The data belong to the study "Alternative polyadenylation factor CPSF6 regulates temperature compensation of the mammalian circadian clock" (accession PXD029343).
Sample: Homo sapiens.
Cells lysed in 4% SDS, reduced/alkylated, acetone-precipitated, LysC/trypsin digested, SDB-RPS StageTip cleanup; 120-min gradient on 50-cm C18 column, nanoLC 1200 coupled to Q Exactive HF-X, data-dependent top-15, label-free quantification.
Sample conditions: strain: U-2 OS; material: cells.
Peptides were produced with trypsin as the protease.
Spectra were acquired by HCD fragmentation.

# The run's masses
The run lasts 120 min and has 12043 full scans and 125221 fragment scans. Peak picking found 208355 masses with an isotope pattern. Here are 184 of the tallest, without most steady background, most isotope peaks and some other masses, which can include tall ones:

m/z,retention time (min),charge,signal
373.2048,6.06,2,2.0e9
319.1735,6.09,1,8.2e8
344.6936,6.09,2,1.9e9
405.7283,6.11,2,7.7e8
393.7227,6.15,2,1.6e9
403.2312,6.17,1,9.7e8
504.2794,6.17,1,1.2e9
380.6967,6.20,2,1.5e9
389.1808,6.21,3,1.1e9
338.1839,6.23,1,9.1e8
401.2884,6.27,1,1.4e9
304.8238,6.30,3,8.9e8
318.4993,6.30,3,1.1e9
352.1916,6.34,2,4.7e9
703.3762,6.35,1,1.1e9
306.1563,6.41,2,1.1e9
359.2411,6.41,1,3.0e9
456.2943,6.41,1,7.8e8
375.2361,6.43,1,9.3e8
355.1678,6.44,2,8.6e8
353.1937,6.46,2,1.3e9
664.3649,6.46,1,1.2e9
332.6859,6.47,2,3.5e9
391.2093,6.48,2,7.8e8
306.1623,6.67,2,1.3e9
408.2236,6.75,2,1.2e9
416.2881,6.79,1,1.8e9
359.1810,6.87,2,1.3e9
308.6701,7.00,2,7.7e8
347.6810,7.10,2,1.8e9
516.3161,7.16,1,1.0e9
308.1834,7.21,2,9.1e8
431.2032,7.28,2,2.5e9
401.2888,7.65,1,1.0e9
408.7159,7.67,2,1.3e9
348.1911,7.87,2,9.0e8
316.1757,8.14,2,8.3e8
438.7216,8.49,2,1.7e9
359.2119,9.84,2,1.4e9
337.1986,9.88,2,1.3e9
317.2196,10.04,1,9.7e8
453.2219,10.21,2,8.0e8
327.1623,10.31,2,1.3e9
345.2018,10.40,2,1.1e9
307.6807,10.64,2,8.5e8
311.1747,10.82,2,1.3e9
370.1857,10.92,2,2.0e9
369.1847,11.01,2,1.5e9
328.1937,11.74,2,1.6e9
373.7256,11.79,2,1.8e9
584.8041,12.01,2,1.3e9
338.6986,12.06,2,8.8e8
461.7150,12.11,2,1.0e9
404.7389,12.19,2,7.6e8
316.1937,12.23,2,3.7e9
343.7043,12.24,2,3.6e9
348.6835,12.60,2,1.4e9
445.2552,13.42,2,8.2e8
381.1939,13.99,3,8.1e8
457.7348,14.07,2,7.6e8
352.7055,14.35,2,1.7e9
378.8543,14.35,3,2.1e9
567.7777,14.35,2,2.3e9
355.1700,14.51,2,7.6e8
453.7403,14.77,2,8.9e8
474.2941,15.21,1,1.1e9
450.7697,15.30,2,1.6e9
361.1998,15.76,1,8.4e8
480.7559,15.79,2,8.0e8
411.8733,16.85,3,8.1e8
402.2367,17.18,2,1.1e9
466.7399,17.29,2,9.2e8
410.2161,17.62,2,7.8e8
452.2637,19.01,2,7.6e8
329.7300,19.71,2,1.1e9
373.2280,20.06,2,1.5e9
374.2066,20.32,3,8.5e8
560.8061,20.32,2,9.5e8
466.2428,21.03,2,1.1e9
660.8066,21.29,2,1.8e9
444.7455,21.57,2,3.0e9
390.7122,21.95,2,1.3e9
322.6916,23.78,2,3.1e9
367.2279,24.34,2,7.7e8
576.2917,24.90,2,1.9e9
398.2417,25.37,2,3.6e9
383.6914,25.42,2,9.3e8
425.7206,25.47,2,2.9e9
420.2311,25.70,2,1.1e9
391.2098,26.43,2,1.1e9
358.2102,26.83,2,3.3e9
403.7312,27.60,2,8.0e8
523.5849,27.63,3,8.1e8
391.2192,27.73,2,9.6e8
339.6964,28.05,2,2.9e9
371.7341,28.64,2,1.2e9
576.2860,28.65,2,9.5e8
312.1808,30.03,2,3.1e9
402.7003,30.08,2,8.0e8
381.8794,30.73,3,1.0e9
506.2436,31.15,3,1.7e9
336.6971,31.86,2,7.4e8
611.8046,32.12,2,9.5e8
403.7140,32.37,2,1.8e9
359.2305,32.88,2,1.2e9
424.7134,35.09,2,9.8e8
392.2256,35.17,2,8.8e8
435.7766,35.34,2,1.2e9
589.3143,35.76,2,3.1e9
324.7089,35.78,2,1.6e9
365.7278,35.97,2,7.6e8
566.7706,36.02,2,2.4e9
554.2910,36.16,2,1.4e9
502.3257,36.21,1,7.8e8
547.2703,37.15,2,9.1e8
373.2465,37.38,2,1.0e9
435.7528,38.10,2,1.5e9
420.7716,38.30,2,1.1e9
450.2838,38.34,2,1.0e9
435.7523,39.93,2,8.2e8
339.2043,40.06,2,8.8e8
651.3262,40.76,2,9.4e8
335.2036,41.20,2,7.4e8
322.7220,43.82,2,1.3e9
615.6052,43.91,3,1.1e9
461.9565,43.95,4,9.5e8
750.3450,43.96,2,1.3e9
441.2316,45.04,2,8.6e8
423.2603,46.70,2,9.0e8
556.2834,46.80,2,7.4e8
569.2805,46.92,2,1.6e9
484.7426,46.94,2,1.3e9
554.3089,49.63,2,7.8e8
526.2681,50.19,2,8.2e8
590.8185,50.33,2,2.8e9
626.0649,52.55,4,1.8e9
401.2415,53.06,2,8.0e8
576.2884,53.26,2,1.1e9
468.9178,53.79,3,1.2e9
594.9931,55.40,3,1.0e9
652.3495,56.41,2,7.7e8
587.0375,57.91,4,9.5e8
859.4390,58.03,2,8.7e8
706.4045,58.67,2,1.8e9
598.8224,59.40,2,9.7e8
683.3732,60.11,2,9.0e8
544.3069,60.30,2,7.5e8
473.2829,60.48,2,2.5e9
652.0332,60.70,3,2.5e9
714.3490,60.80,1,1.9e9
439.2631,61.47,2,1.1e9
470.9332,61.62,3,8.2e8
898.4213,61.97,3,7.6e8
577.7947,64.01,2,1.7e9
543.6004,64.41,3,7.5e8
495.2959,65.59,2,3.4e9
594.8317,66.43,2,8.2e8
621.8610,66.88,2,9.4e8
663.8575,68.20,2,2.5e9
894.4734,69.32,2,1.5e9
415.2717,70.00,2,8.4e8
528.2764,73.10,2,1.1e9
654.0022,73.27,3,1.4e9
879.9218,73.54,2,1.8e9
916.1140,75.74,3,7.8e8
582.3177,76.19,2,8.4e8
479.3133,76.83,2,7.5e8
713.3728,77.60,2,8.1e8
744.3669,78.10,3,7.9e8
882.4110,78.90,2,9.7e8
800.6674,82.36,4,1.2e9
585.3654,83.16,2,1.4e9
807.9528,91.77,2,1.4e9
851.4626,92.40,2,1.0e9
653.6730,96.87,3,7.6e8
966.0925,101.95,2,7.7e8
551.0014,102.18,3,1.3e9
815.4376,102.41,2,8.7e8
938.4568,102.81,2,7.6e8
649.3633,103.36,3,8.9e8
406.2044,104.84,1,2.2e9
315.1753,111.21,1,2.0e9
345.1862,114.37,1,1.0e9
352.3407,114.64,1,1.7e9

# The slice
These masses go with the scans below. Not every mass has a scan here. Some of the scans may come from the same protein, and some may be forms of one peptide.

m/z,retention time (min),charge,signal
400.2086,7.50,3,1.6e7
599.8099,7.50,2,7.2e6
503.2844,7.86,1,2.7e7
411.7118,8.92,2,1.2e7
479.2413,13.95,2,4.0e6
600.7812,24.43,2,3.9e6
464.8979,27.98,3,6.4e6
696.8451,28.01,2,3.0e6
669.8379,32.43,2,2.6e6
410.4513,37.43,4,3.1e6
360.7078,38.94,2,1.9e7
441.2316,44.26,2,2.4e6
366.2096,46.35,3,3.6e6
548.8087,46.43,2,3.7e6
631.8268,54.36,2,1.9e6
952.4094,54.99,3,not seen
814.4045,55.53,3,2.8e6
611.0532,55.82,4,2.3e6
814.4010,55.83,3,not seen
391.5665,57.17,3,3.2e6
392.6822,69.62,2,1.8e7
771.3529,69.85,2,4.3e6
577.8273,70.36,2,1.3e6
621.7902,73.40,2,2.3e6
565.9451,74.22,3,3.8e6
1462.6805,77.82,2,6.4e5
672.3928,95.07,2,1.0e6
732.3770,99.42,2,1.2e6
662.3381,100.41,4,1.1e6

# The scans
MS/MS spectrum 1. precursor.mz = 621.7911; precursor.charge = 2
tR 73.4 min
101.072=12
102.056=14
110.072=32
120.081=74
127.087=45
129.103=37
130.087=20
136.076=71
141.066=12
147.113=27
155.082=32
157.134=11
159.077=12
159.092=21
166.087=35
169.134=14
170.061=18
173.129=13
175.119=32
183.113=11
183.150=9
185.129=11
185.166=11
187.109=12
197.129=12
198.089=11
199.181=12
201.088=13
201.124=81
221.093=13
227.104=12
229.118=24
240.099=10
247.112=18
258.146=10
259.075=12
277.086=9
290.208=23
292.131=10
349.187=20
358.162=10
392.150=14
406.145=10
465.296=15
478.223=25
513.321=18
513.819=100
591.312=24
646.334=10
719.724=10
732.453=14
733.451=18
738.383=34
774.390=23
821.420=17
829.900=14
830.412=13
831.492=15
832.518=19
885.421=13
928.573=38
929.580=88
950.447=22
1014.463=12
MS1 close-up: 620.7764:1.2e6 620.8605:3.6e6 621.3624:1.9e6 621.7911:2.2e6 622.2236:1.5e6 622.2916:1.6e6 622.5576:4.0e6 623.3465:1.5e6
Best hit: DIEM(ox)FLESSR
Probability correct: 99%
Protein: Striatin-interacting protein 1 (STRIP1, Q5VSL9)
What each peak is:
m/z 175.119: y1 +R
m/z 349.187: y3 +SS
m/z 478.223: y4 +E
m/z 591.312: y5 +L
m/z 738.383: y6 +F
m/z 885.421: y7 +M(ox)
m/z 1014.463: y8 +E
m/z 229.118: b2 +DI
m/z 358.162: b3 +E
m/z 821.420: y7-CH4SO
m/z 201.124: a2
m/z 102.056: E immonium
m/z 120.081: F immonium

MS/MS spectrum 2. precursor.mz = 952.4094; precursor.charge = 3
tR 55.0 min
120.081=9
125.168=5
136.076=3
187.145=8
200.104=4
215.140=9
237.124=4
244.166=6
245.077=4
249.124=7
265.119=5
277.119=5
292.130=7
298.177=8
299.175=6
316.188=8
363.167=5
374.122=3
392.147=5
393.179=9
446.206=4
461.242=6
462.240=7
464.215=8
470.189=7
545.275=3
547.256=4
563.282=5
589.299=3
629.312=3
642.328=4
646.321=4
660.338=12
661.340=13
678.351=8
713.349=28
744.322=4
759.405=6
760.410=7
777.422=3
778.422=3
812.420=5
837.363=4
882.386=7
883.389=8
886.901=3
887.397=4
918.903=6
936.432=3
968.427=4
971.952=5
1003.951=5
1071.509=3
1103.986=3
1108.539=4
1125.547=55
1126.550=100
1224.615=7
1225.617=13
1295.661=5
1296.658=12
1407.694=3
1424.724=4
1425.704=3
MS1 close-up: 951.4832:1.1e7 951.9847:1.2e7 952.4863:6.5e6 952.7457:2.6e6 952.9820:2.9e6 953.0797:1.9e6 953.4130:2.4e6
Best hit: FEDEEAQAVYWHSSAHIM(ox)GEAM(ox)ER
Probability correct: 90%
Protein: Threonine--tRNA ligase 1, cytoplasmic (TARS1, P26639)
What each peak is:
m/z 968.427: y8
m/z 744.322: y13^2
m/z 837.363: y14^2 +W
m/z 918.903: y15^2 +Y
m/z 1003.951: y17^2 +AV
m/z 277.119: b2 +FE
m/z 392.147: b3 +D
m/z 886.901: y15-CH4SO^2
m/z 971.952: y17-CH4SO^2
m/z 249.124: a2
m/z 120.081: F immonium
m/z 136.076: Y immonium
m/z 887.397: y15-CH4SO^2 M+1
Probable second peptide in the scan: TITYQAVPSEVPNEEPK, 2+, precursor 951.48. Ions: b2 215.140, y2 244.166, b3 316.188, b6 678.351, y6 713.349, b7 777.422, y7 812.420, y10 1125.547, y11 1224.615

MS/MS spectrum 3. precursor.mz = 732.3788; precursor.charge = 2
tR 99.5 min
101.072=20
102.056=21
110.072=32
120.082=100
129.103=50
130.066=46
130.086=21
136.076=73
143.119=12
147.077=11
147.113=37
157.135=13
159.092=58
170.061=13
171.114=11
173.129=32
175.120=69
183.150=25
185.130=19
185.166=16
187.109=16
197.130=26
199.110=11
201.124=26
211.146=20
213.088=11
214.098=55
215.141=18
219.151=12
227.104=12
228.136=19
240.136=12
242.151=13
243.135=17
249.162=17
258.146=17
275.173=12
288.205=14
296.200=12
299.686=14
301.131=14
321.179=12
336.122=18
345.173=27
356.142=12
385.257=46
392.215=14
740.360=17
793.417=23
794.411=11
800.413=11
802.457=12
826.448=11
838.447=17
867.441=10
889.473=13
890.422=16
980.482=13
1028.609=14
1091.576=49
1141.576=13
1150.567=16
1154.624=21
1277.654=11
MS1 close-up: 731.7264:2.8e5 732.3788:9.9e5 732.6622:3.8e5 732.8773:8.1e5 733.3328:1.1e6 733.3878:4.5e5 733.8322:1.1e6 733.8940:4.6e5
Best hit: WWGGAIEEFIQK
Probability correct: 90%
Protein: Phospholipase D1 (PLD1, Q13393)
What each peak is:
m/z 147.113: y1 +K
m/z 275.173: y2 +Q
m/z 793.417: y6
m/z 1091.576: y10
m/z 1277.654: y11 +W
m/z 129.103: y1-H2O
m/z 130.086: y1-NH3
m/z 258.146: y2-NH3
m/z 889.473: y7-NH3
m/z 345.173: a2
m/z 242.151: internal GAI
m/z 301.131: internal WGG
m/z 101.072: Q immonium
m/z 102.056: E immonium
m/z 120.082: F immonium
m/z 159.092: W immonium

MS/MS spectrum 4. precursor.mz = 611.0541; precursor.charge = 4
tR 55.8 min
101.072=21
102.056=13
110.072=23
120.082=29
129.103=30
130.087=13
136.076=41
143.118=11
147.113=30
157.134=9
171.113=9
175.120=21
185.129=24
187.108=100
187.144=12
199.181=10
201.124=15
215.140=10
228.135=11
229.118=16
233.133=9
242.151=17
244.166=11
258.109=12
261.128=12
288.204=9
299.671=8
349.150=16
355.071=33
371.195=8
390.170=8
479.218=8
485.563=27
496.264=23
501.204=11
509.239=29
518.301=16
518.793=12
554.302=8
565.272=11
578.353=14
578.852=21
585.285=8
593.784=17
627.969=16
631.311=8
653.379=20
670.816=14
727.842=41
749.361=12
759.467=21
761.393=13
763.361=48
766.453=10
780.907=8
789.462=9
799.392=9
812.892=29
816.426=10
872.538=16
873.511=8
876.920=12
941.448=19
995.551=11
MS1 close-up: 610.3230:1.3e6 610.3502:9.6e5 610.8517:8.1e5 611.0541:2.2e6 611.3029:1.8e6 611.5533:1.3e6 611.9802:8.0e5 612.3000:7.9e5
Best hit: GRPAPGFHHGDGPGNAVQEIM(ox)IPA
Probability correct: 90%
Protein: Far upstream element-binding protein 1 (FUBP1, Q96AE4)
What each peak is:
m/z 187.108: y2 +PA
m/z 565.272: b11^2
m/z 593.784: b12^2 +G
m/z 670.816: b14^2 +PG
m/z 727.842: b15^2 +N
m/z 485.563: b15^3
m/z 763.361: b16^2 +A
m/z 509.239: b16^3
m/z 812.892: b17^2 +V
m/z 876.920: b18^2 +Q
m/z 941.448: b19^2 +E
m/z 627.969: b19^3
m/z 371.195: internal QEI
m/z 390.170: internal EIM(ox)
m/z 479.218: internal GFHH
m/z 101.072: Q immonium
m/z 102.056: E immonium
m/z 110.072: H immonium
m/z 120.082: F immonium

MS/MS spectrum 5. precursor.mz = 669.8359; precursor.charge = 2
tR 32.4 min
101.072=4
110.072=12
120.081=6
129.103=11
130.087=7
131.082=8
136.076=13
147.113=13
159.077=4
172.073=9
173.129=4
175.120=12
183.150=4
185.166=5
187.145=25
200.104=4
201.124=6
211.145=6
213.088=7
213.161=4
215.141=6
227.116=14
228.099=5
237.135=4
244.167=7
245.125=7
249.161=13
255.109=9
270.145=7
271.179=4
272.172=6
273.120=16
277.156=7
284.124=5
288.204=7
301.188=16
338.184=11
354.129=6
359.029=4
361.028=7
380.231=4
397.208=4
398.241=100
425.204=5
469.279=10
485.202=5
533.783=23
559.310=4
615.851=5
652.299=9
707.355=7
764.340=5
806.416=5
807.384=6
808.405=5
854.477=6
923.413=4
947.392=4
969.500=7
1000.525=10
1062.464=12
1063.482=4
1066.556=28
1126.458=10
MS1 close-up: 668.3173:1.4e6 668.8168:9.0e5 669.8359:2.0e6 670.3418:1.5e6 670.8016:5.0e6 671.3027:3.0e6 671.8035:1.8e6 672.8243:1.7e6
Best hit: GGGTPDANSLAPPGK
Probability correct: 99%
Protein: Pygopus homolog 2 (PYGO2, Q9BRQ0)
What each peak is:
m/z 147.113: y1 +K
m/z 301.188: y3 +PG
m/z 398.241: y4 +P
m/z 469.279: y5 +A
m/z 854.477: y9
m/z 969.500: y10 +D
m/z 1066.556: y11 +P
m/z 533.783: y11^2
m/z 172.073: b3 +GGG
m/z 273.120: b4 +T
m/z 485.202: b6 +PD
m/z 129.103: y1-H2O
m/z 130.087: y1-NH3
m/z 380.231: y4-H2O
m/z 255.109: b4-H2O
m/z 245.125: a4
m/z 131.082: internal GT-CO
m/z 159.077: internal GT
m/z 173.129: internal SL-CO
m/z 201.124: internal SL
m/z 213.088: internal PD
m/z 284.124: internal PDA

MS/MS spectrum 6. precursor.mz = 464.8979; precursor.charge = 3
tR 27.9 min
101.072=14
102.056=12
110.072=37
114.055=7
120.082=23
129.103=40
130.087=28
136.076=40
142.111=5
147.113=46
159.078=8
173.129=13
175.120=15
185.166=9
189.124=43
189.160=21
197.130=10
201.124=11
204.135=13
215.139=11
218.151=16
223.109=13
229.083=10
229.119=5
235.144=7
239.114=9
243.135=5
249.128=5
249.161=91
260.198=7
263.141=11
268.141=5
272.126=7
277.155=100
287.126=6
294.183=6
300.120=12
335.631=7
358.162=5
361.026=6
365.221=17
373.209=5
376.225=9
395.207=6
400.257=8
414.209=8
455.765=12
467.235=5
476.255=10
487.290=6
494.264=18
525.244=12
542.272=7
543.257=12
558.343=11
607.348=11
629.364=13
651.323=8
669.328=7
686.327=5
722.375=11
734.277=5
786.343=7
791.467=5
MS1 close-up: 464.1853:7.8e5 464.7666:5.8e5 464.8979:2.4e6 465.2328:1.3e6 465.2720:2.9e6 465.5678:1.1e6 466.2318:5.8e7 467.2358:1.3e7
Best hit: EREQQDLEFAK
Probability correct: 99%
Protein: 26S proteasome non-ATPase regulatory subunit 3 (PSMD3, O43242)
What each peak is:
m/z 147.113: y1 +K
m/z 218.151: y2 +A
m/z 365.221: y3 +F
m/z 494.264: y4 +E
m/z 607.348: y5 +L
m/z 722.375: y6 +D
m/z 543.257: b4
m/z 786.343: b6 +QD
m/z 129.103: y1-H2O
m/z 130.087: y1-NH3
m/z 201.124: y2-NH3
m/z 476.255: y4-H2O
m/z 268.141: b2-H2O
m/z 525.244: b4-H2O
m/z 102.056: a1
m/z 358.162: internal DLE
m/z 414.209: internal REQ
m/z 542.272: internal REQQ
m/z 101.072: Q immonium
m/z 120.082: F immonium

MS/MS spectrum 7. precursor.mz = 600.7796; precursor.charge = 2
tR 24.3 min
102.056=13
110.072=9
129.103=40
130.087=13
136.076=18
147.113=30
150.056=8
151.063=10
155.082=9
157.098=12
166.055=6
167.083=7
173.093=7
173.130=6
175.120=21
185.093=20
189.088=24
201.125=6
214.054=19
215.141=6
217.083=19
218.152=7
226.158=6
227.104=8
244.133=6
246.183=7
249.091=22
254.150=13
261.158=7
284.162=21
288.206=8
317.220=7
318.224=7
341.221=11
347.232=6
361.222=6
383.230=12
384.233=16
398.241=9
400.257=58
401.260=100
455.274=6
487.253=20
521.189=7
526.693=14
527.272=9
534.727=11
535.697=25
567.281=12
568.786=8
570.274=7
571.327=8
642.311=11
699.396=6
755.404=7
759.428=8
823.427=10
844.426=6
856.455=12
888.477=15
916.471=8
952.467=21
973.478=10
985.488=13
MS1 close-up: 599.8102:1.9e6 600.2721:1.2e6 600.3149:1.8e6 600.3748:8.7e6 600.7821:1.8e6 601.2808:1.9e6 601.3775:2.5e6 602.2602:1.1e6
Best hit: TM(ox)EDTLM(ox)TVK
Probability correct: 90%
Protein: Arfaptin-2 (ARFIP2, P53365)
What each peak is:
m/z 147.113: y1 +K
m/z 246.183: y2 +V
m/z 347.232: y3 +T
m/z 823.427: y7
m/z 952.467: y8 +E
m/z 249.091: b2 +TM(ox)
m/z 129.103: y1-H2O
m/z 130.087: y1-NH3
m/z 759.428: y7-CH4SO
m/z 888.477: y8-CH4SO
m/z 185.093: b2-CH4SO
m/z 568.786: prec-CH4SO^2
m/z 102.056: E immonium

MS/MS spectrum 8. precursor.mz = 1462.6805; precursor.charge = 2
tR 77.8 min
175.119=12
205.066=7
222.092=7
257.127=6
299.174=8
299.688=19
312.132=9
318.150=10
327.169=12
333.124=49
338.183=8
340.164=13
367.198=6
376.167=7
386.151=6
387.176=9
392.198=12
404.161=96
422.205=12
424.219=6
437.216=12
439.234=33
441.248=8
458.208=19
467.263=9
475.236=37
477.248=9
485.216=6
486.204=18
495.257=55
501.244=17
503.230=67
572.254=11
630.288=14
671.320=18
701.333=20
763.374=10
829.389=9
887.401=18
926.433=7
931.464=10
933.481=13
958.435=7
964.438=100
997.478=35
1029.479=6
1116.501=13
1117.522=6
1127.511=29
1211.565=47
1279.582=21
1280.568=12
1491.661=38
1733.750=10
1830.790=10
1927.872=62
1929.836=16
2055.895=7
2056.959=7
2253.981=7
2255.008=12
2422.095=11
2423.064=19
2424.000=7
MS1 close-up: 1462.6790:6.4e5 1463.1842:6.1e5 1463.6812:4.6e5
Best hit: M(ox)GQAVPAPTGAPPGGQPDYSAAWAEYYR
Probability correct: 99%
Protein: Far upstream element-binding protein 1 (FUBP1, Q96AE4)
What each peak is:
m/z 175.119: y1 +R
m/z 338.183: y2 +Y
m/z 501.244: y3 +Y
m/z 630.288: y4 +E
m/z 701.333: y5 +A
m/z 887.401: y6 +W
m/z 958.435: y7 +A
m/z 1029.479: y8 +A
m/z 1116.501: y9 +S
m/z 1279.582: y10 +Y
m/z 1491.661: y12 +PD
m/z 1733.750: y15 +GGQ
m/z 1830.790: y16 +P
m/z 1927.872: y17 +P
m/z 964.438: y17^2
m/z 2055.895: y19 +GA
m/z 2253.981: y21 +PT
m/z 1127.511: y21^2
m/z 2422.095: y23 +PA
m/z 1211.565: y23^2
m/z 205.066: b2 +M(ox)G
m/z 333.124: b3 +Q
m/z 404.161: b4 +A
m/z 503.230: b5 +V
m/z 671.320: b7 +PA
m/z 926.433: b10 +PTG
m/z 997.478: b11 +A
m/z 340.164: b4-CH4SO
m/z 386.151: b4-H2O
m/z 439.234: b5-CH4SO
m/z 485.216: b5-H2O
m/z 486.204: b5-NH3
m/z 933.481: b11-CH4SO
m/z 376.167: a4
m/z 475.236: a5
m/z 257.127: internal GQA
m/z 299.174: internal QAV
m/z 327.169: internal APTG
m/z 367.198: internal PAPT
m/z 424.219: internal PAPTG
m/z 437.216: internal PPGGQ
m/z 495.257: internal PAPTGA

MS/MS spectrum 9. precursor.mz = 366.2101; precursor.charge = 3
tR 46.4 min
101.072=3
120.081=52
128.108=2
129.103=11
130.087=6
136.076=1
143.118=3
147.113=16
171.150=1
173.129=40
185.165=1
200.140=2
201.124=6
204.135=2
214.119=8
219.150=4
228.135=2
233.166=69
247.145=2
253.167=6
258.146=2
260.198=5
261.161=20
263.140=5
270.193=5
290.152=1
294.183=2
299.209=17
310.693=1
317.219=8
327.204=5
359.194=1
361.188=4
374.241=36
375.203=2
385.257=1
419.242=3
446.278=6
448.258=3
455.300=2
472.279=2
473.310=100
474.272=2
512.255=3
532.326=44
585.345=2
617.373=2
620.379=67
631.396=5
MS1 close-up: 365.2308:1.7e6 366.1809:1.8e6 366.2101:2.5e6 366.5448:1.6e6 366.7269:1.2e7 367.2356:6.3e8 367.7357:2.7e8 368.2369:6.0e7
Best hit: KETLLAM(ox)FK
Probability correct: 90%
Protein: Threonine--tRNA ligase 1, cytoplasmic (TARS1, P26639)
What each peak is:
m/z 147.113: y1 +K
m/z 294.183: y2 +F
m/z 512.255: y4 +AM(ox)
m/z 258.146: b2 +KE
m/z 359.194: b3 +T
m/z 472.279: b4 +L
m/z 129.103: y1-H2O
m/z 130.087: y1-NH3
m/z 448.258: y4-CH4SO
m/z 120.081: F immonium

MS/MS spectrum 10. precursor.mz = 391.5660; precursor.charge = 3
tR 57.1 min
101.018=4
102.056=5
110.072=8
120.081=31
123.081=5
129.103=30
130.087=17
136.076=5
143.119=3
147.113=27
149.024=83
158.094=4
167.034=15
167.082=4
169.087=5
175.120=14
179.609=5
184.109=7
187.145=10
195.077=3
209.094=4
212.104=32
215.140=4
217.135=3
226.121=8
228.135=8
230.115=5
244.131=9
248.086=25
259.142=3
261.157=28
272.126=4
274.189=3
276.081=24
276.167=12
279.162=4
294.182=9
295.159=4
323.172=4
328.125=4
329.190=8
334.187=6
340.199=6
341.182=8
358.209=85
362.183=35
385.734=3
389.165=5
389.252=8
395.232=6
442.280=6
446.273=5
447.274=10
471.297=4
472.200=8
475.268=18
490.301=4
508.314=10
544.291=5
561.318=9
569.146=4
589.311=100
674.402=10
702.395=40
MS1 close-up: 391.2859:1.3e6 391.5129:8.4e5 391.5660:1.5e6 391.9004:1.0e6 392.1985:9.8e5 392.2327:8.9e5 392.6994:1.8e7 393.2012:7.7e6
Best hit: TKQIQQWIK
Probability correct: 80%
Protein: Translation initiation factor IF-3, mitochondrial (MTIF3, Q9H2K0), if the peptide is right
What each peak is:
m/z 147.113: y1 +K
m/z 446.273: y3 +WI
m/z 702.395: y5 +QQ
m/z 358.209: b3 +TKQ
m/z 179.609: b3^2
m/z 471.297: b4 +I
m/z 129.103: y1-H2O
m/z 130.087: y1-NH3
m/z 279.162: y4-NH3^2
m/z 340.199: b3-H2O
m/z 341.182: b3-NH3

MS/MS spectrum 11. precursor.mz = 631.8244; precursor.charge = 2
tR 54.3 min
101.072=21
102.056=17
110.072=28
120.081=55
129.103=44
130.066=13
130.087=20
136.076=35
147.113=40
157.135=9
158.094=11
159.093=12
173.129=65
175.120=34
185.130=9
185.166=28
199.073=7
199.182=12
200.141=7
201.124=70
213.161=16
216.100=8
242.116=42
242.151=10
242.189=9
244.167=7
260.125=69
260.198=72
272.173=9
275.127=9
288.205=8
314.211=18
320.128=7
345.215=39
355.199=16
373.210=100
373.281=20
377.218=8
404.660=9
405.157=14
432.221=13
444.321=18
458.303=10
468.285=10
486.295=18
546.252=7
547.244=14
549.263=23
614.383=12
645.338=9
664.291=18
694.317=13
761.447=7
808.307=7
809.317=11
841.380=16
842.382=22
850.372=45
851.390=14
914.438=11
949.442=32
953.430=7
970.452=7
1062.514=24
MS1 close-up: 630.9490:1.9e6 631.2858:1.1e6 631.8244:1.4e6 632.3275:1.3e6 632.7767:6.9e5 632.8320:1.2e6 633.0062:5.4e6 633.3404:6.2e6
Best hit: TVIVWDGDTTR
Probability correct: 99%
Protein: WD repeat-containing protein 41 (WDR41, Q9HAD4)
What each peak is:
m/z 175.120: y1 +R
m/z 377.218: y3 +TT
m/z 549.263: y5 +GD
m/z 664.291: y6 +D
m/z 850.372: y7 +W
m/z 949.442: y8 +V
m/z 1062.514: y9 +I
m/z 201.124: b2 +TV
m/z 314.211: b3 +I
m/z 158.094: y1-NH3
m/z 173.129: a2
m/z 159.093: W immonium

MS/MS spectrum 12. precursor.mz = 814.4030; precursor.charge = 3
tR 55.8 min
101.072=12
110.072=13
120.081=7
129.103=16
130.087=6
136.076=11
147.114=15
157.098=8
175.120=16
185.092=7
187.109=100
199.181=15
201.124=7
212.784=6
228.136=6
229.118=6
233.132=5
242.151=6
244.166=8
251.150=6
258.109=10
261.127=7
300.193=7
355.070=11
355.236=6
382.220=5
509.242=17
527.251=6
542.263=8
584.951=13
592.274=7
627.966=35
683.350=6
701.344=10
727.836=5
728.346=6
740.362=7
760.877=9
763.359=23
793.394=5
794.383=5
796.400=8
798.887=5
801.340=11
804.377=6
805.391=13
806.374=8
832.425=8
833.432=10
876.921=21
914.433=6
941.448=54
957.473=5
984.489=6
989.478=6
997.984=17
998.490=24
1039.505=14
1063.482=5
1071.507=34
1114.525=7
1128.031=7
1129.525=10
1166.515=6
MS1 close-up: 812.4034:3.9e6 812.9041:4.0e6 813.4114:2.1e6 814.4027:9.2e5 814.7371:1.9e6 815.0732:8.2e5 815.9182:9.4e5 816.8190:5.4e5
Same neutral mass as scan 4, in a different charge state and at about the same time. Recurring here: scan 4's b15^2, b16^2, b18^2, b19^2 and y2.
Best hit: GRPAPGFHHGDGPGNAVQEIM(ox)IPA
Probability correct: 99%
Protein: Far upstream element-binding protein 1 (FUBP1, Q96AE4)
What each peak is:
m/z 187.109: y2 +PA
m/z 300.193: y3 +I
m/z 1114.525: y22^2
m/z 382.220: b4
m/z 683.350: b7 +PGF
m/z 957.473: b9 +HH
m/z 1129.525: b11 +GD
m/z 727.836: b15^2
m/z 763.359: b16^2 +A
m/z 876.921: b18^2 +VQ
m/z 941.448: b19^2 +E
m/z 997.984: b20^2 +I
m/z 1071.507: b21^2 +M(ox)
m/z 1128.031: b22^2 +I
m/z 804.377: b17-NH3^2
m/z 989.478: b20-NH3^2
m/z 228.136: internal VQ
m/z 233.132: internal IM(ox)-CO
m/z 258.109: internal QE
m/z 261.127: internal IM(ox)
m/z 101.072: Q immonium
m/z 110.072: H immonium
m/z 120.081: F immonium
m/z 998.490: b20^2 M+1

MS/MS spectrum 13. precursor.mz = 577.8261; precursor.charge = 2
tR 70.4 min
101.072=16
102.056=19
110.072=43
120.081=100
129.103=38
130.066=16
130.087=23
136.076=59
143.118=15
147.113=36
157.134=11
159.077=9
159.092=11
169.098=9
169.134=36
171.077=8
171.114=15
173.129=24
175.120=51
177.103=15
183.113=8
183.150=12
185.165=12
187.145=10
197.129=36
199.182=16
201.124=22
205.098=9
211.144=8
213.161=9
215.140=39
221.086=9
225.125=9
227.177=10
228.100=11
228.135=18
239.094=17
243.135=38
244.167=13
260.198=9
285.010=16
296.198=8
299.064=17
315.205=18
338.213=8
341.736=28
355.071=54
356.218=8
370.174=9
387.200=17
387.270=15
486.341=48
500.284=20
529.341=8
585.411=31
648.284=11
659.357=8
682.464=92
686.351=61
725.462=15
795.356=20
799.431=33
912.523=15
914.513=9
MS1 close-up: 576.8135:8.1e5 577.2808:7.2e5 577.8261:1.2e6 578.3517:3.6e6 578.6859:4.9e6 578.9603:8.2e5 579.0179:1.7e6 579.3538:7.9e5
Best hit: ELLLGEIPDR
Probability correct: 99%
Protein: 26S proteasome non-ATPase regulatory subunit 3 (PSMD3, O43242)
What each peak is:
m/z 175.120: y1 +R
m/z 387.200: y3 +PD
m/z 500.284: y4 +I
m/z 686.351: y6 +GE
m/z 799.431: y7 +L
m/z 912.523: y8 +L
m/z 243.135: b2 +EL
m/z 356.218: b3 +L
m/z 370.174: y3-NH3
m/z 225.125: b2-H2O
m/z 102.056: a1
m/z 215.140: a2

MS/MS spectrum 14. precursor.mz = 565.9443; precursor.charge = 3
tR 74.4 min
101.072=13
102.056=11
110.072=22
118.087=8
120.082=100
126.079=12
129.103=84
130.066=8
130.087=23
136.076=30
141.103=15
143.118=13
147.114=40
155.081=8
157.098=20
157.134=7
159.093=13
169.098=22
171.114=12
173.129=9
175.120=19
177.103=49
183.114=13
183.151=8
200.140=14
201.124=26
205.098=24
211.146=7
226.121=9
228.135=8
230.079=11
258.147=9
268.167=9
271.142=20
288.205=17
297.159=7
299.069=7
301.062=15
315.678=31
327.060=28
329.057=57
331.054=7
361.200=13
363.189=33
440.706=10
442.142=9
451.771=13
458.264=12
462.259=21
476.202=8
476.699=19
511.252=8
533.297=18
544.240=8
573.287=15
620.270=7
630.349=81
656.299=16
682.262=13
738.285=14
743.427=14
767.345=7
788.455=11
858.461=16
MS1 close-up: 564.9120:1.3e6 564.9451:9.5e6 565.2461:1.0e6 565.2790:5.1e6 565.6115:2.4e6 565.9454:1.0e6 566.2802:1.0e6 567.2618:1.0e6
Best hit: LWRSVTVDSMDEEK as its M+1 isotope
Probability correct: 45%
Protein: Transcription initiation factor IIE subunit beta (GTF2E2, P29084), if the peptide is right
What each peak is:
m/z 147.114: y1 +K
m/z 738.285: y6
m/z 476.699: y8^2 +VD
m/z 620.270: y11^2 +SVT
m/z 743.427: b6
m/z 129.103: y1-H2O
m/z 130.087: y1-NH3
m/z 258.147: y2-H2O
m/z 130.066: y2-NH3^2
m/z 102.056: E immonium
m/z 159.093: W immonium

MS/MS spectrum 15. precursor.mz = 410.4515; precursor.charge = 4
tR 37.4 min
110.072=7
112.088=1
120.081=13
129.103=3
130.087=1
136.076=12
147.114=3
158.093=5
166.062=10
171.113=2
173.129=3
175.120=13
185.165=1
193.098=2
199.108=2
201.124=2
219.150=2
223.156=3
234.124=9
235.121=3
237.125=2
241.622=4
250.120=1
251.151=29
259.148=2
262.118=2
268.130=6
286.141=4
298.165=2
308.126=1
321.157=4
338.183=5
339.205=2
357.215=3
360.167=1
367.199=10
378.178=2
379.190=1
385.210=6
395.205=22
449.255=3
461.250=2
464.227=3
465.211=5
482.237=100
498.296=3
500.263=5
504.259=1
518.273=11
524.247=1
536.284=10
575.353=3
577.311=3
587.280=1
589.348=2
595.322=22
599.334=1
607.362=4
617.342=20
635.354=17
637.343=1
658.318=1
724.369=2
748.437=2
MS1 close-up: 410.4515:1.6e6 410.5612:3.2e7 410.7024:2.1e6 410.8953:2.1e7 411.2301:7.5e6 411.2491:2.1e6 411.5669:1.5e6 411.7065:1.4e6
Best hit: FNLTYVSHDGDDKK
Probability correct: 60%
Protein: Threonine--tRNA ligase 1, cytoplasmic (TARS1, P26639), if the peptide is right
What each peak is:
m/z 147.114: y1 +K
m/z 262.118: b2 +FN
m/z 129.103: y1-H2O
m/z 130.087: y1-NH3
m/z 234.124: a2
m/z 110.072: H immonium
m/z 120.081: F immonium
m/z 136.076: Y immonium

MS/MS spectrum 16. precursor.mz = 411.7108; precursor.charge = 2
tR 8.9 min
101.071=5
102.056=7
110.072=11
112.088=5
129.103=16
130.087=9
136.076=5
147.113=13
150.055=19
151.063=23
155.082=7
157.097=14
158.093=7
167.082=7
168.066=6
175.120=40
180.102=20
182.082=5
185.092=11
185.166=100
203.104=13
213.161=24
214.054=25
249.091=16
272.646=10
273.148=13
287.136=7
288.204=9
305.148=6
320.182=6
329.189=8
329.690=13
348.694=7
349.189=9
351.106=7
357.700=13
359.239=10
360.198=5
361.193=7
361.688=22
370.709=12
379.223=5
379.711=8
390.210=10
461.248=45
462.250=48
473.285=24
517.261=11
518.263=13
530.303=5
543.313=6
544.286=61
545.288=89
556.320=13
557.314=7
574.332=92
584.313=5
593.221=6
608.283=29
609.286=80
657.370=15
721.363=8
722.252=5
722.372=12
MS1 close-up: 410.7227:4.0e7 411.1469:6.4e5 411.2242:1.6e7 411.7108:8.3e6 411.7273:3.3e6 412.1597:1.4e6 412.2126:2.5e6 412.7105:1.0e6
Best hit: TM(ox)TNALR
Probability correct: 99%
Protein: 26S proteasome non-ATPase regulatory subunit 3 (PSMD3, O43242)
What each peak is:
m/z 175.120: y1 +R
m/z 288.204: y2 +L
m/z 359.239: y3 +A
m/z 473.285: y4 +N
m/z 574.332: y5 +T
m/z 721.363: y6 +M(ox)
m/z 361.193: y6^2
m/z 249.091: b2 +TM(ox)
m/z 158.093: y1-NH3
m/z 556.320: y5-H2O
m/z 657.370: y6-CH4SO
m/z 329.189: y6-CH4SO^2
m/z 185.092: b2-CH4SO
m/z 379.711: prec-CH4SO^2
m/z 112.088: R-NH3 immonium
Probable second peptide in the scan: VIM(ox)ATNR, 2+, precursor 410.72. Ions: b2 213.161, b3 360.198, y3 390.210, y4 461.248, y5 608.283

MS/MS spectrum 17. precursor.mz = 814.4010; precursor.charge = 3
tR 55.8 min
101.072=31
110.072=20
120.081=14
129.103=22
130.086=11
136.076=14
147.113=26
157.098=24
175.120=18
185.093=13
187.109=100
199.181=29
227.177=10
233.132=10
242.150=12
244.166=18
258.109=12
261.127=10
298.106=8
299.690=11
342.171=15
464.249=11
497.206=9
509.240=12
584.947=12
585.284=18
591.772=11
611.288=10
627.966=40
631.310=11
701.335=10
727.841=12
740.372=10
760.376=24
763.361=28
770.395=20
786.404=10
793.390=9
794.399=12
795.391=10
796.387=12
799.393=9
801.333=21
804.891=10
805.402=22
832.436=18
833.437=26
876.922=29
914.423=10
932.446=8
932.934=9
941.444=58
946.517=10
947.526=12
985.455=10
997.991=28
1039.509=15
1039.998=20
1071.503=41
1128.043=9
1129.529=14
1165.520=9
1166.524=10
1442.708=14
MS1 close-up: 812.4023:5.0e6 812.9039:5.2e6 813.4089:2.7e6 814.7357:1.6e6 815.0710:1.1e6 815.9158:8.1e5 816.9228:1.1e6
The same precursor as scan 12 and at about the same time. The peaks in common include that scan's b15^2, b16^2, b18^2, b19^2, b20^2, b21^2, b22^2 and y2.
Best hit: GRPAPGFHHGDGPGNAVQEIM(ox)IPA
Probability correct: 90%
Protein: Far upstream element-binding protein 1 (FUBP1, Q96AE4)
What each peak is:
m/z 187.109: y2 +PA
m/z 795.391: y23^3
m/z 1129.529: b11
m/z 727.841: b15^2
m/z 763.361: b16^2 +A
m/z 876.922: b18^2 +VQ
m/z 941.444: b19^2 +E
m/z 997.991: b20^2 +I
m/z 1071.503: b21^2 +M(ox)
m/z 1128.043: b22^2 +I
m/z 932.446: b19-H2O^2
m/z 932.934: b19-NH3^2
m/z 101.072: Q immonium
m/z 110.072: H immonium
m/z 120.081: F immonium

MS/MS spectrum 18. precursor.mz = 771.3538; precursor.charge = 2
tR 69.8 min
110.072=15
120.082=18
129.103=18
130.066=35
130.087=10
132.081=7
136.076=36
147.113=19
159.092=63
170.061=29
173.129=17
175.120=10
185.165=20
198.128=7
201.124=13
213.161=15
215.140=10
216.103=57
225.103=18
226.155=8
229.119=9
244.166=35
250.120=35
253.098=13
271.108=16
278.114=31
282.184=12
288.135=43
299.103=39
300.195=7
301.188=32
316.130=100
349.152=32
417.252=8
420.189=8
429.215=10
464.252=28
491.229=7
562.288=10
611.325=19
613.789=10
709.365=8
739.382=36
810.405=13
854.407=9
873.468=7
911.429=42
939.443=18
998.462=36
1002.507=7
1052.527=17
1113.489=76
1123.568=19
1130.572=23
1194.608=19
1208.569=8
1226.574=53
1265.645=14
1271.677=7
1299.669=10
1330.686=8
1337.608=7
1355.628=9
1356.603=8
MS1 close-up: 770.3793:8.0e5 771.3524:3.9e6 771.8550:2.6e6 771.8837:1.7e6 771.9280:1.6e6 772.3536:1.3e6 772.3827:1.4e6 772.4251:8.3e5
Best hit: WELN(deam)SGDGAFYGPK
Probability correct: 99%
Protein: Threonine--tRNA ligase 1, cytoplasmic (TARS1, P26639)
What each peak is:
m/z 147.113: y1 +K
m/z 244.166: y2 +P
m/z 301.188: y3 +G
m/z 464.252: y4 +Y
m/z 611.325: y5 +F
m/z 739.382: y7 +GA
m/z 854.407: y8 +D
m/z 911.429: y9 +G
m/z 998.462: y10 +S
m/z 1113.489: y11 +N(deam)
m/z 1226.574: y12 +L
m/z 613.789: y12^2
m/z 1355.628: y13 +E
m/z 316.130: b2 +WE
m/z 429.215: b3 +L
m/z 129.103: y1-H2O
m/z 130.087: y1-NH3
m/z 226.155: y2-H2O
m/z 1208.569: y12-H2O
m/z 1337.608: y13-H2O
m/z 288.135: a2
m/z 201.124: internal LN(deam)-CO
m/z 229.119: internal LN(deam)
m/z 120.082: F immonium
m/z 136.076: Y immonium
m/z 159.092: W immonium

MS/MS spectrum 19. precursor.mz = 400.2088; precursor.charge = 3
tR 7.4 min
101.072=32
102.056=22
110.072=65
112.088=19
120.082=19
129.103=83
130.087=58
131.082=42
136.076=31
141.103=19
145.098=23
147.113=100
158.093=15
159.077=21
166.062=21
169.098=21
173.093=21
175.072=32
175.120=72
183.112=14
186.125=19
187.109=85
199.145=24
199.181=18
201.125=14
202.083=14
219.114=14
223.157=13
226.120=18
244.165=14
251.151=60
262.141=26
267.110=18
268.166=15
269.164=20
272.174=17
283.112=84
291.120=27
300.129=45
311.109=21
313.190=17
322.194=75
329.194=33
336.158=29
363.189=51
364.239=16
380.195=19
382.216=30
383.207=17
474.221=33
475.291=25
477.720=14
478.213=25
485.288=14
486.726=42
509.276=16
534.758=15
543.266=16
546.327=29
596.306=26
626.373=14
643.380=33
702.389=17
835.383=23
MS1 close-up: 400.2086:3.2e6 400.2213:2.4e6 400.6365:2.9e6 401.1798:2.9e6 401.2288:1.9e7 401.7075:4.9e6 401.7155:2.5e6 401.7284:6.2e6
Best hit: ILHENTQTDK
Probability correct: 99%
Protein: Monofunctional C1-tetrahydrofolate synthase, mitochondrial (MTHFD1L, Q6UB35)
What each peak is:
m/z 147.113: y1 +K
m/z 262.141: y2 +D
m/z 363.189: y3 +T
m/z 835.383: y7
m/z 486.726: y8^2 +H
m/z 543.266: y9^2 +L
m/z 364.239: b3 +ILH
m/z 129.103: y1-H2O
m/z 130.087: y1-NH3
m/z 173.093: y3-H2O^2
m/z 474.221: y4-NH3
m/z 477.720: y8-H2O^2
m/z 478.213: y8-NH3^2
m/z 534.758: y9-NH3^2
m/z 199.181: a2
m/z 380.195: internal LHE
m/z 101.072: Q immonium
m/z 102.056: E immonium
m/z 110.072: H immonium

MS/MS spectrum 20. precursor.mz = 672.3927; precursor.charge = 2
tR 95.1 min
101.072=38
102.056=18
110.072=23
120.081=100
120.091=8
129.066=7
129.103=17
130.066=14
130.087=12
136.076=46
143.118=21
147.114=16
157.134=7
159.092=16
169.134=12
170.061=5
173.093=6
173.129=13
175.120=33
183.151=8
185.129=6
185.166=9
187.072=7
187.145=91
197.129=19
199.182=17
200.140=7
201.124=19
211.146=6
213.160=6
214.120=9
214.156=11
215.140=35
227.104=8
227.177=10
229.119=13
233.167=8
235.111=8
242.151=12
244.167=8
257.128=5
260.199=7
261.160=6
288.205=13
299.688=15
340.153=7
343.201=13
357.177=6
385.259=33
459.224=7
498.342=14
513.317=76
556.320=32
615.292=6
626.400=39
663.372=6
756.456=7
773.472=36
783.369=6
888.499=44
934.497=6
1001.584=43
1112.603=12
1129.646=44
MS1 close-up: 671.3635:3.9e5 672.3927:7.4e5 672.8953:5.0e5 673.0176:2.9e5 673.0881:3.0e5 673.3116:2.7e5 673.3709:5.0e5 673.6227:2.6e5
Best hit: TIQLDFQLPIR
Probability correct: 85%
Other possibilities: TIQLDFQLPLR (10%)
Protein: Threonine--tRNA ligase 1, cytoplasmic (TARS1, P26639) (or a close relative)
What each peak is for the first candidate:
m/z 175.120: y1 +R
m/z 288.205: y2 +I
m/z 385.259: y3 +P
m/z 498.342: y4 +L
m/z 626.400: y5 +Q
m/z 773.472: y6 +F
m/z 888.499: y7 +D
m/z 1001.584: y8 +L
m/z 1129.646: y9 +Q
m/z 215.140: b2 +TI
m/z 343.201: b3 +Q
m/z 556.320: y9-H2O^2
m/z 197.129: b2-H2O
m/z 187.145: a2
m/z 183.151: internal LP-CO
m/z 201.124: internal LD-CO
m/z 211.146: internal LP
m/z 214.156: internal IQ-CO
m/z 229.119: internal LD
m/z 242.151: internal IQ
m/z 357.177: internal QLD
m/z 101.072: Q immonium
m/z 120.081: F immonium

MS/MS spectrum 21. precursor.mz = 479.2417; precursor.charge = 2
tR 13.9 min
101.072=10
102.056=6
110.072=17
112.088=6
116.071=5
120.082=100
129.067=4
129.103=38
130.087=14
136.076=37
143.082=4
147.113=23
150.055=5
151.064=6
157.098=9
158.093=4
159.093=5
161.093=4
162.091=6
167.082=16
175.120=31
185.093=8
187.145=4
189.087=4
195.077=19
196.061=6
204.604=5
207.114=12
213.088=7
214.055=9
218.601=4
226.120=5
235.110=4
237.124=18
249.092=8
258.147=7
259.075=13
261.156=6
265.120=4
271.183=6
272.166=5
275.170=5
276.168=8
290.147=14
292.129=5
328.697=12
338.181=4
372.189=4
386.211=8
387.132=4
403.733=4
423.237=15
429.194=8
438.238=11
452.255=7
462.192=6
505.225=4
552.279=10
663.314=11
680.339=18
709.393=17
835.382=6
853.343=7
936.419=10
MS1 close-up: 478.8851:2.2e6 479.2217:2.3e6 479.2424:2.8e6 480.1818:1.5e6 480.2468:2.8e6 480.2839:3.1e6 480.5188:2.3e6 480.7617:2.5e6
Best hit: TM(ox)SAIYQK
Probability correct: 99%
Protein: Striatin-interacting protein 1 (STRIP1, Q5VSL9) (or a close relative)
What each peak is:
m/z 147.113: y1 +K
m/z 275.170: y2 +Q
m/z 438.238: y3 +Y
m/z 276.168: y4^2 +I
m/z 709.393: y6 +SA
m/z 249.092: b2 +TM(ox)
m/z 129.103: y1-H2O
m/z 130.087: y1-NH3
m/z 258.147: y2-NH3
m/z 185.093: b2-CH4SO
m/z 101.072: Q immonium
m/z 136.076: Y immonium

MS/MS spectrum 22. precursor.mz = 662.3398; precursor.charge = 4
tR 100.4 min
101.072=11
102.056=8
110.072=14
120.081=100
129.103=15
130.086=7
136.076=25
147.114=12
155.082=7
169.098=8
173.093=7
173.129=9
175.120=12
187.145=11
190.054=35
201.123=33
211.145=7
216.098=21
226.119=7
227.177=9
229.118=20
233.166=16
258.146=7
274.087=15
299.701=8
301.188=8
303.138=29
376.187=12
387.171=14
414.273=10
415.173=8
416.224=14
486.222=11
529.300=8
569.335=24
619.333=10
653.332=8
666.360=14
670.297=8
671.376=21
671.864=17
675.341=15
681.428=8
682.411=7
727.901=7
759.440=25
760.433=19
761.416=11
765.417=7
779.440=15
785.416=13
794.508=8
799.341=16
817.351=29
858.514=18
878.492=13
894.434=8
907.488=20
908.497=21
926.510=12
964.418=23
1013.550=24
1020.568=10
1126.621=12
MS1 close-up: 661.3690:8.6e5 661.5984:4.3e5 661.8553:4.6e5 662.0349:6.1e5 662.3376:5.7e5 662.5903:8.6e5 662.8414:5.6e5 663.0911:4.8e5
Best hit: NYHATTEFLDISQLSFIHDLGPK
Probability correct: 99%
Protein: Phospholipase D1 (PLD1, Q13393)
What each peak is:
m/z 147.114: y1 +K
m/z 301.188: y3 +GP
m/z 414.273: y4 +L
m/z 529.300: y5 +D
m/z 666.360: y6 +H
m/z 779.440: y7 +I
m/z 926.510: y8 +F
m/z 1013.550: y9 +S
m/z 1126.621: y10 +L
m/z 727.901: y13^2 +ISQ
m/z 785.416: y14^2 +D
m/z 415.173: b3 +NYH
m/z 817.351: b7
m/z 964.418: b8 +F
m/z 129.103: y1-H2O
m/z 130.086: y1-NH3
m/z 908.497: y8-H2O
m/z 619.333: y11-NH3^2
m/z 670.297: b6-H2O
m/z 799.341: b7-H2O
m/z 387.171: a3
m/z 155.082: internal GP
m/z 173.093: internal AT
m/z 173.129: internal IS-CO
m/z 201.123: internal IS
m/z 216.098: internal SQ
m/z 229.118: internal LD
m/z 376.187: internal FLD
m/z 101.072: Q immonium
m/z 102.056: E immonium
m/z 110.072: H immonium
m/z 120.081: F immonium
m/z 136.076: Y immonium

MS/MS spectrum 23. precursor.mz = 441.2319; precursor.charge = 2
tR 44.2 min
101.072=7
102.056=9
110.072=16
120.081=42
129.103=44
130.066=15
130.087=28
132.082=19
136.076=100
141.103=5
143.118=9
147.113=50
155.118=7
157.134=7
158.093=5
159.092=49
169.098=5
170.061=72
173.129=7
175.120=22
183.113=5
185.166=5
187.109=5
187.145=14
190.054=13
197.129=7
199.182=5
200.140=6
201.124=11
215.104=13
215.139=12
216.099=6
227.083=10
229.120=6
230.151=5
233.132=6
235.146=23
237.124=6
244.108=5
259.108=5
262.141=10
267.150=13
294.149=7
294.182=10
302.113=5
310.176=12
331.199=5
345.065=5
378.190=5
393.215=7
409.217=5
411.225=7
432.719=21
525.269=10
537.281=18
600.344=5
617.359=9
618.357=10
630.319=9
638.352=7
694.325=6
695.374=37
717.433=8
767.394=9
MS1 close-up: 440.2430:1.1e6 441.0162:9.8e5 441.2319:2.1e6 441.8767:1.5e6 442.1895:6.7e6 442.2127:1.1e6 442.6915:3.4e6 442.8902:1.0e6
Best hit: WGINTYK
Probability correct: 99%
Protein: Arfaptin-2 (ARFIP2, P53365)
What each peak is:
m/z 147.113: y1 +K
m/z 310.176: y2 +Y
m/z 411.225: y3 +T
m/z 525.269: y4 +N
m/z 638.352: y5 +I
m/z 695.374: y6 +G
m/z 244.108: b2 +WG
m/z 129.103: y1-H2O
m/z 130.087: y1-NH3
m/z 393.215: y3-H2O
m/z 432.719: prec-NH3^2
m/z 136.076: Y immonium
m/z 159.092: W immonium

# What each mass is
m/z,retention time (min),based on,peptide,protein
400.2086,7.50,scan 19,ILHENTQTDK,MTHFD1L
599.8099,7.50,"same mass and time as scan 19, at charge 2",ILHENTQTDK,MTHFD1L
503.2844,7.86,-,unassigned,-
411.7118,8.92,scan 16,TM(ox)TNALR,PSMD3
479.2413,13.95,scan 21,TM(ox)SAIYQK,STRIP1 (or a close relative)
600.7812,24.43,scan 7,TM(ox)EDTLM(ox)TVK,ARFIP2
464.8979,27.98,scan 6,EREQQDLEFAK,PSMD3
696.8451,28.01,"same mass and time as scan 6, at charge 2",EREQQDLEFAK,PSMD3
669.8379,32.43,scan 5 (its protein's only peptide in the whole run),GGGTPDANSLAPPGK,PYGO2 (rests on one peptide)
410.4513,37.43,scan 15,FNLTYVSHDGDDKK (uncertain),"TARS1, if the peptide is right"
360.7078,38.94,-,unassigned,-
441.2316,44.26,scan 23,WGINTYK,ARFIP2
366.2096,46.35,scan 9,KETLLAM(ox)FK,TARS1
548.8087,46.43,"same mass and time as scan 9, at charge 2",KETLLAM(ox)FK,TARS1
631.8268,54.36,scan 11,TVIVWDGDTTR,WDR41
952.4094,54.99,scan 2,FEDEEAQAVYWHSSAHIM(ox)GEAM(ox)ER,TARS1
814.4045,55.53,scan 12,GRPAPGFHHGDGPGNAVQEIM(ox)IPA,FUBP1
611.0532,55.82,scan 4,GRPAPGFHHGDGPGNAVQEIM(ox)IPA,FUBP1
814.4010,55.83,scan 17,GRPAPGFHHGDGPGNAVQEIM(ox)IPA,FUBP1
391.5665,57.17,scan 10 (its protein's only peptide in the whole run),TKQIQQWIK (uncertain),"MTIF3, if the peptide is right (rests on one peptide)"
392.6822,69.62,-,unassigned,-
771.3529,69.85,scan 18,WELN(deam)SGDGAFYGPK,TARS1
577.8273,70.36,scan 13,ELLLGEIPDR,PSMD3
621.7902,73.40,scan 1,DIEM(ox)FLESSR,STRIP1
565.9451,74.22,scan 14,LWRSVTVDSMDEEK as its M+1 isotope (only a guess),"GTF2E2, if the peptide is right"
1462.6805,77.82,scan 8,M(ox)GQAVPAPTGAPPGGQPDYSAAWAEYYR,FUBP1
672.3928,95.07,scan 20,TIQLDFQLPIR,TARS1 (or a close relative)
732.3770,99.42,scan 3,WWGGAIEEFIQK,PLD1
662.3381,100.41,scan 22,NYHATTEFLDISQLSFIHDLGPK,PLD1

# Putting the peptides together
- Scans 1 and 21: 2 peptides of Striatin-interacting protein 1 (STRIP1, Q5VSL9). These scans cover residues 432-441 and 735-742 of its 837 residues. 1 of the peptides could also come from a close relative.
- Scans 2, 9, 18 and 20: 4 peptides of Threonine--tRNA ligase 1, cytoplasmic (TARS1, P26639). These scans cover residues 144-167, 223-231, 530-543 and 560-570 of its 723 residues. 1 of the peptides could also come from a close relative. Scan 15 may belong here too.
- Scans 3 and 22: 2 peptides of Phospholipase D1 (PLD1, Q13393). These scans cover residues 198-220 and 318-329 of its 1074 residues.
- Scans 4, 8, 12 and 17: 2 peptides of Far upstream element-binding protein 1 (FUBP1, Q96AE4). These scans cover residues 171-194 and 593-620 of its 644 residues.
- Scans 6, 13 and 16: 3 peptides of 26S proteasome non-ATPase regulatory subunit 3 (PSMD3, O43242). These scans cover residues 308-314, 336-345 and 513-523 of its 534 residues.
- Scans 7 and 23: 2 peptides of Arfaptin-2 (ARFIP2, P53365). These scans cover residues 99-105 and 217-226 of its 341 residues.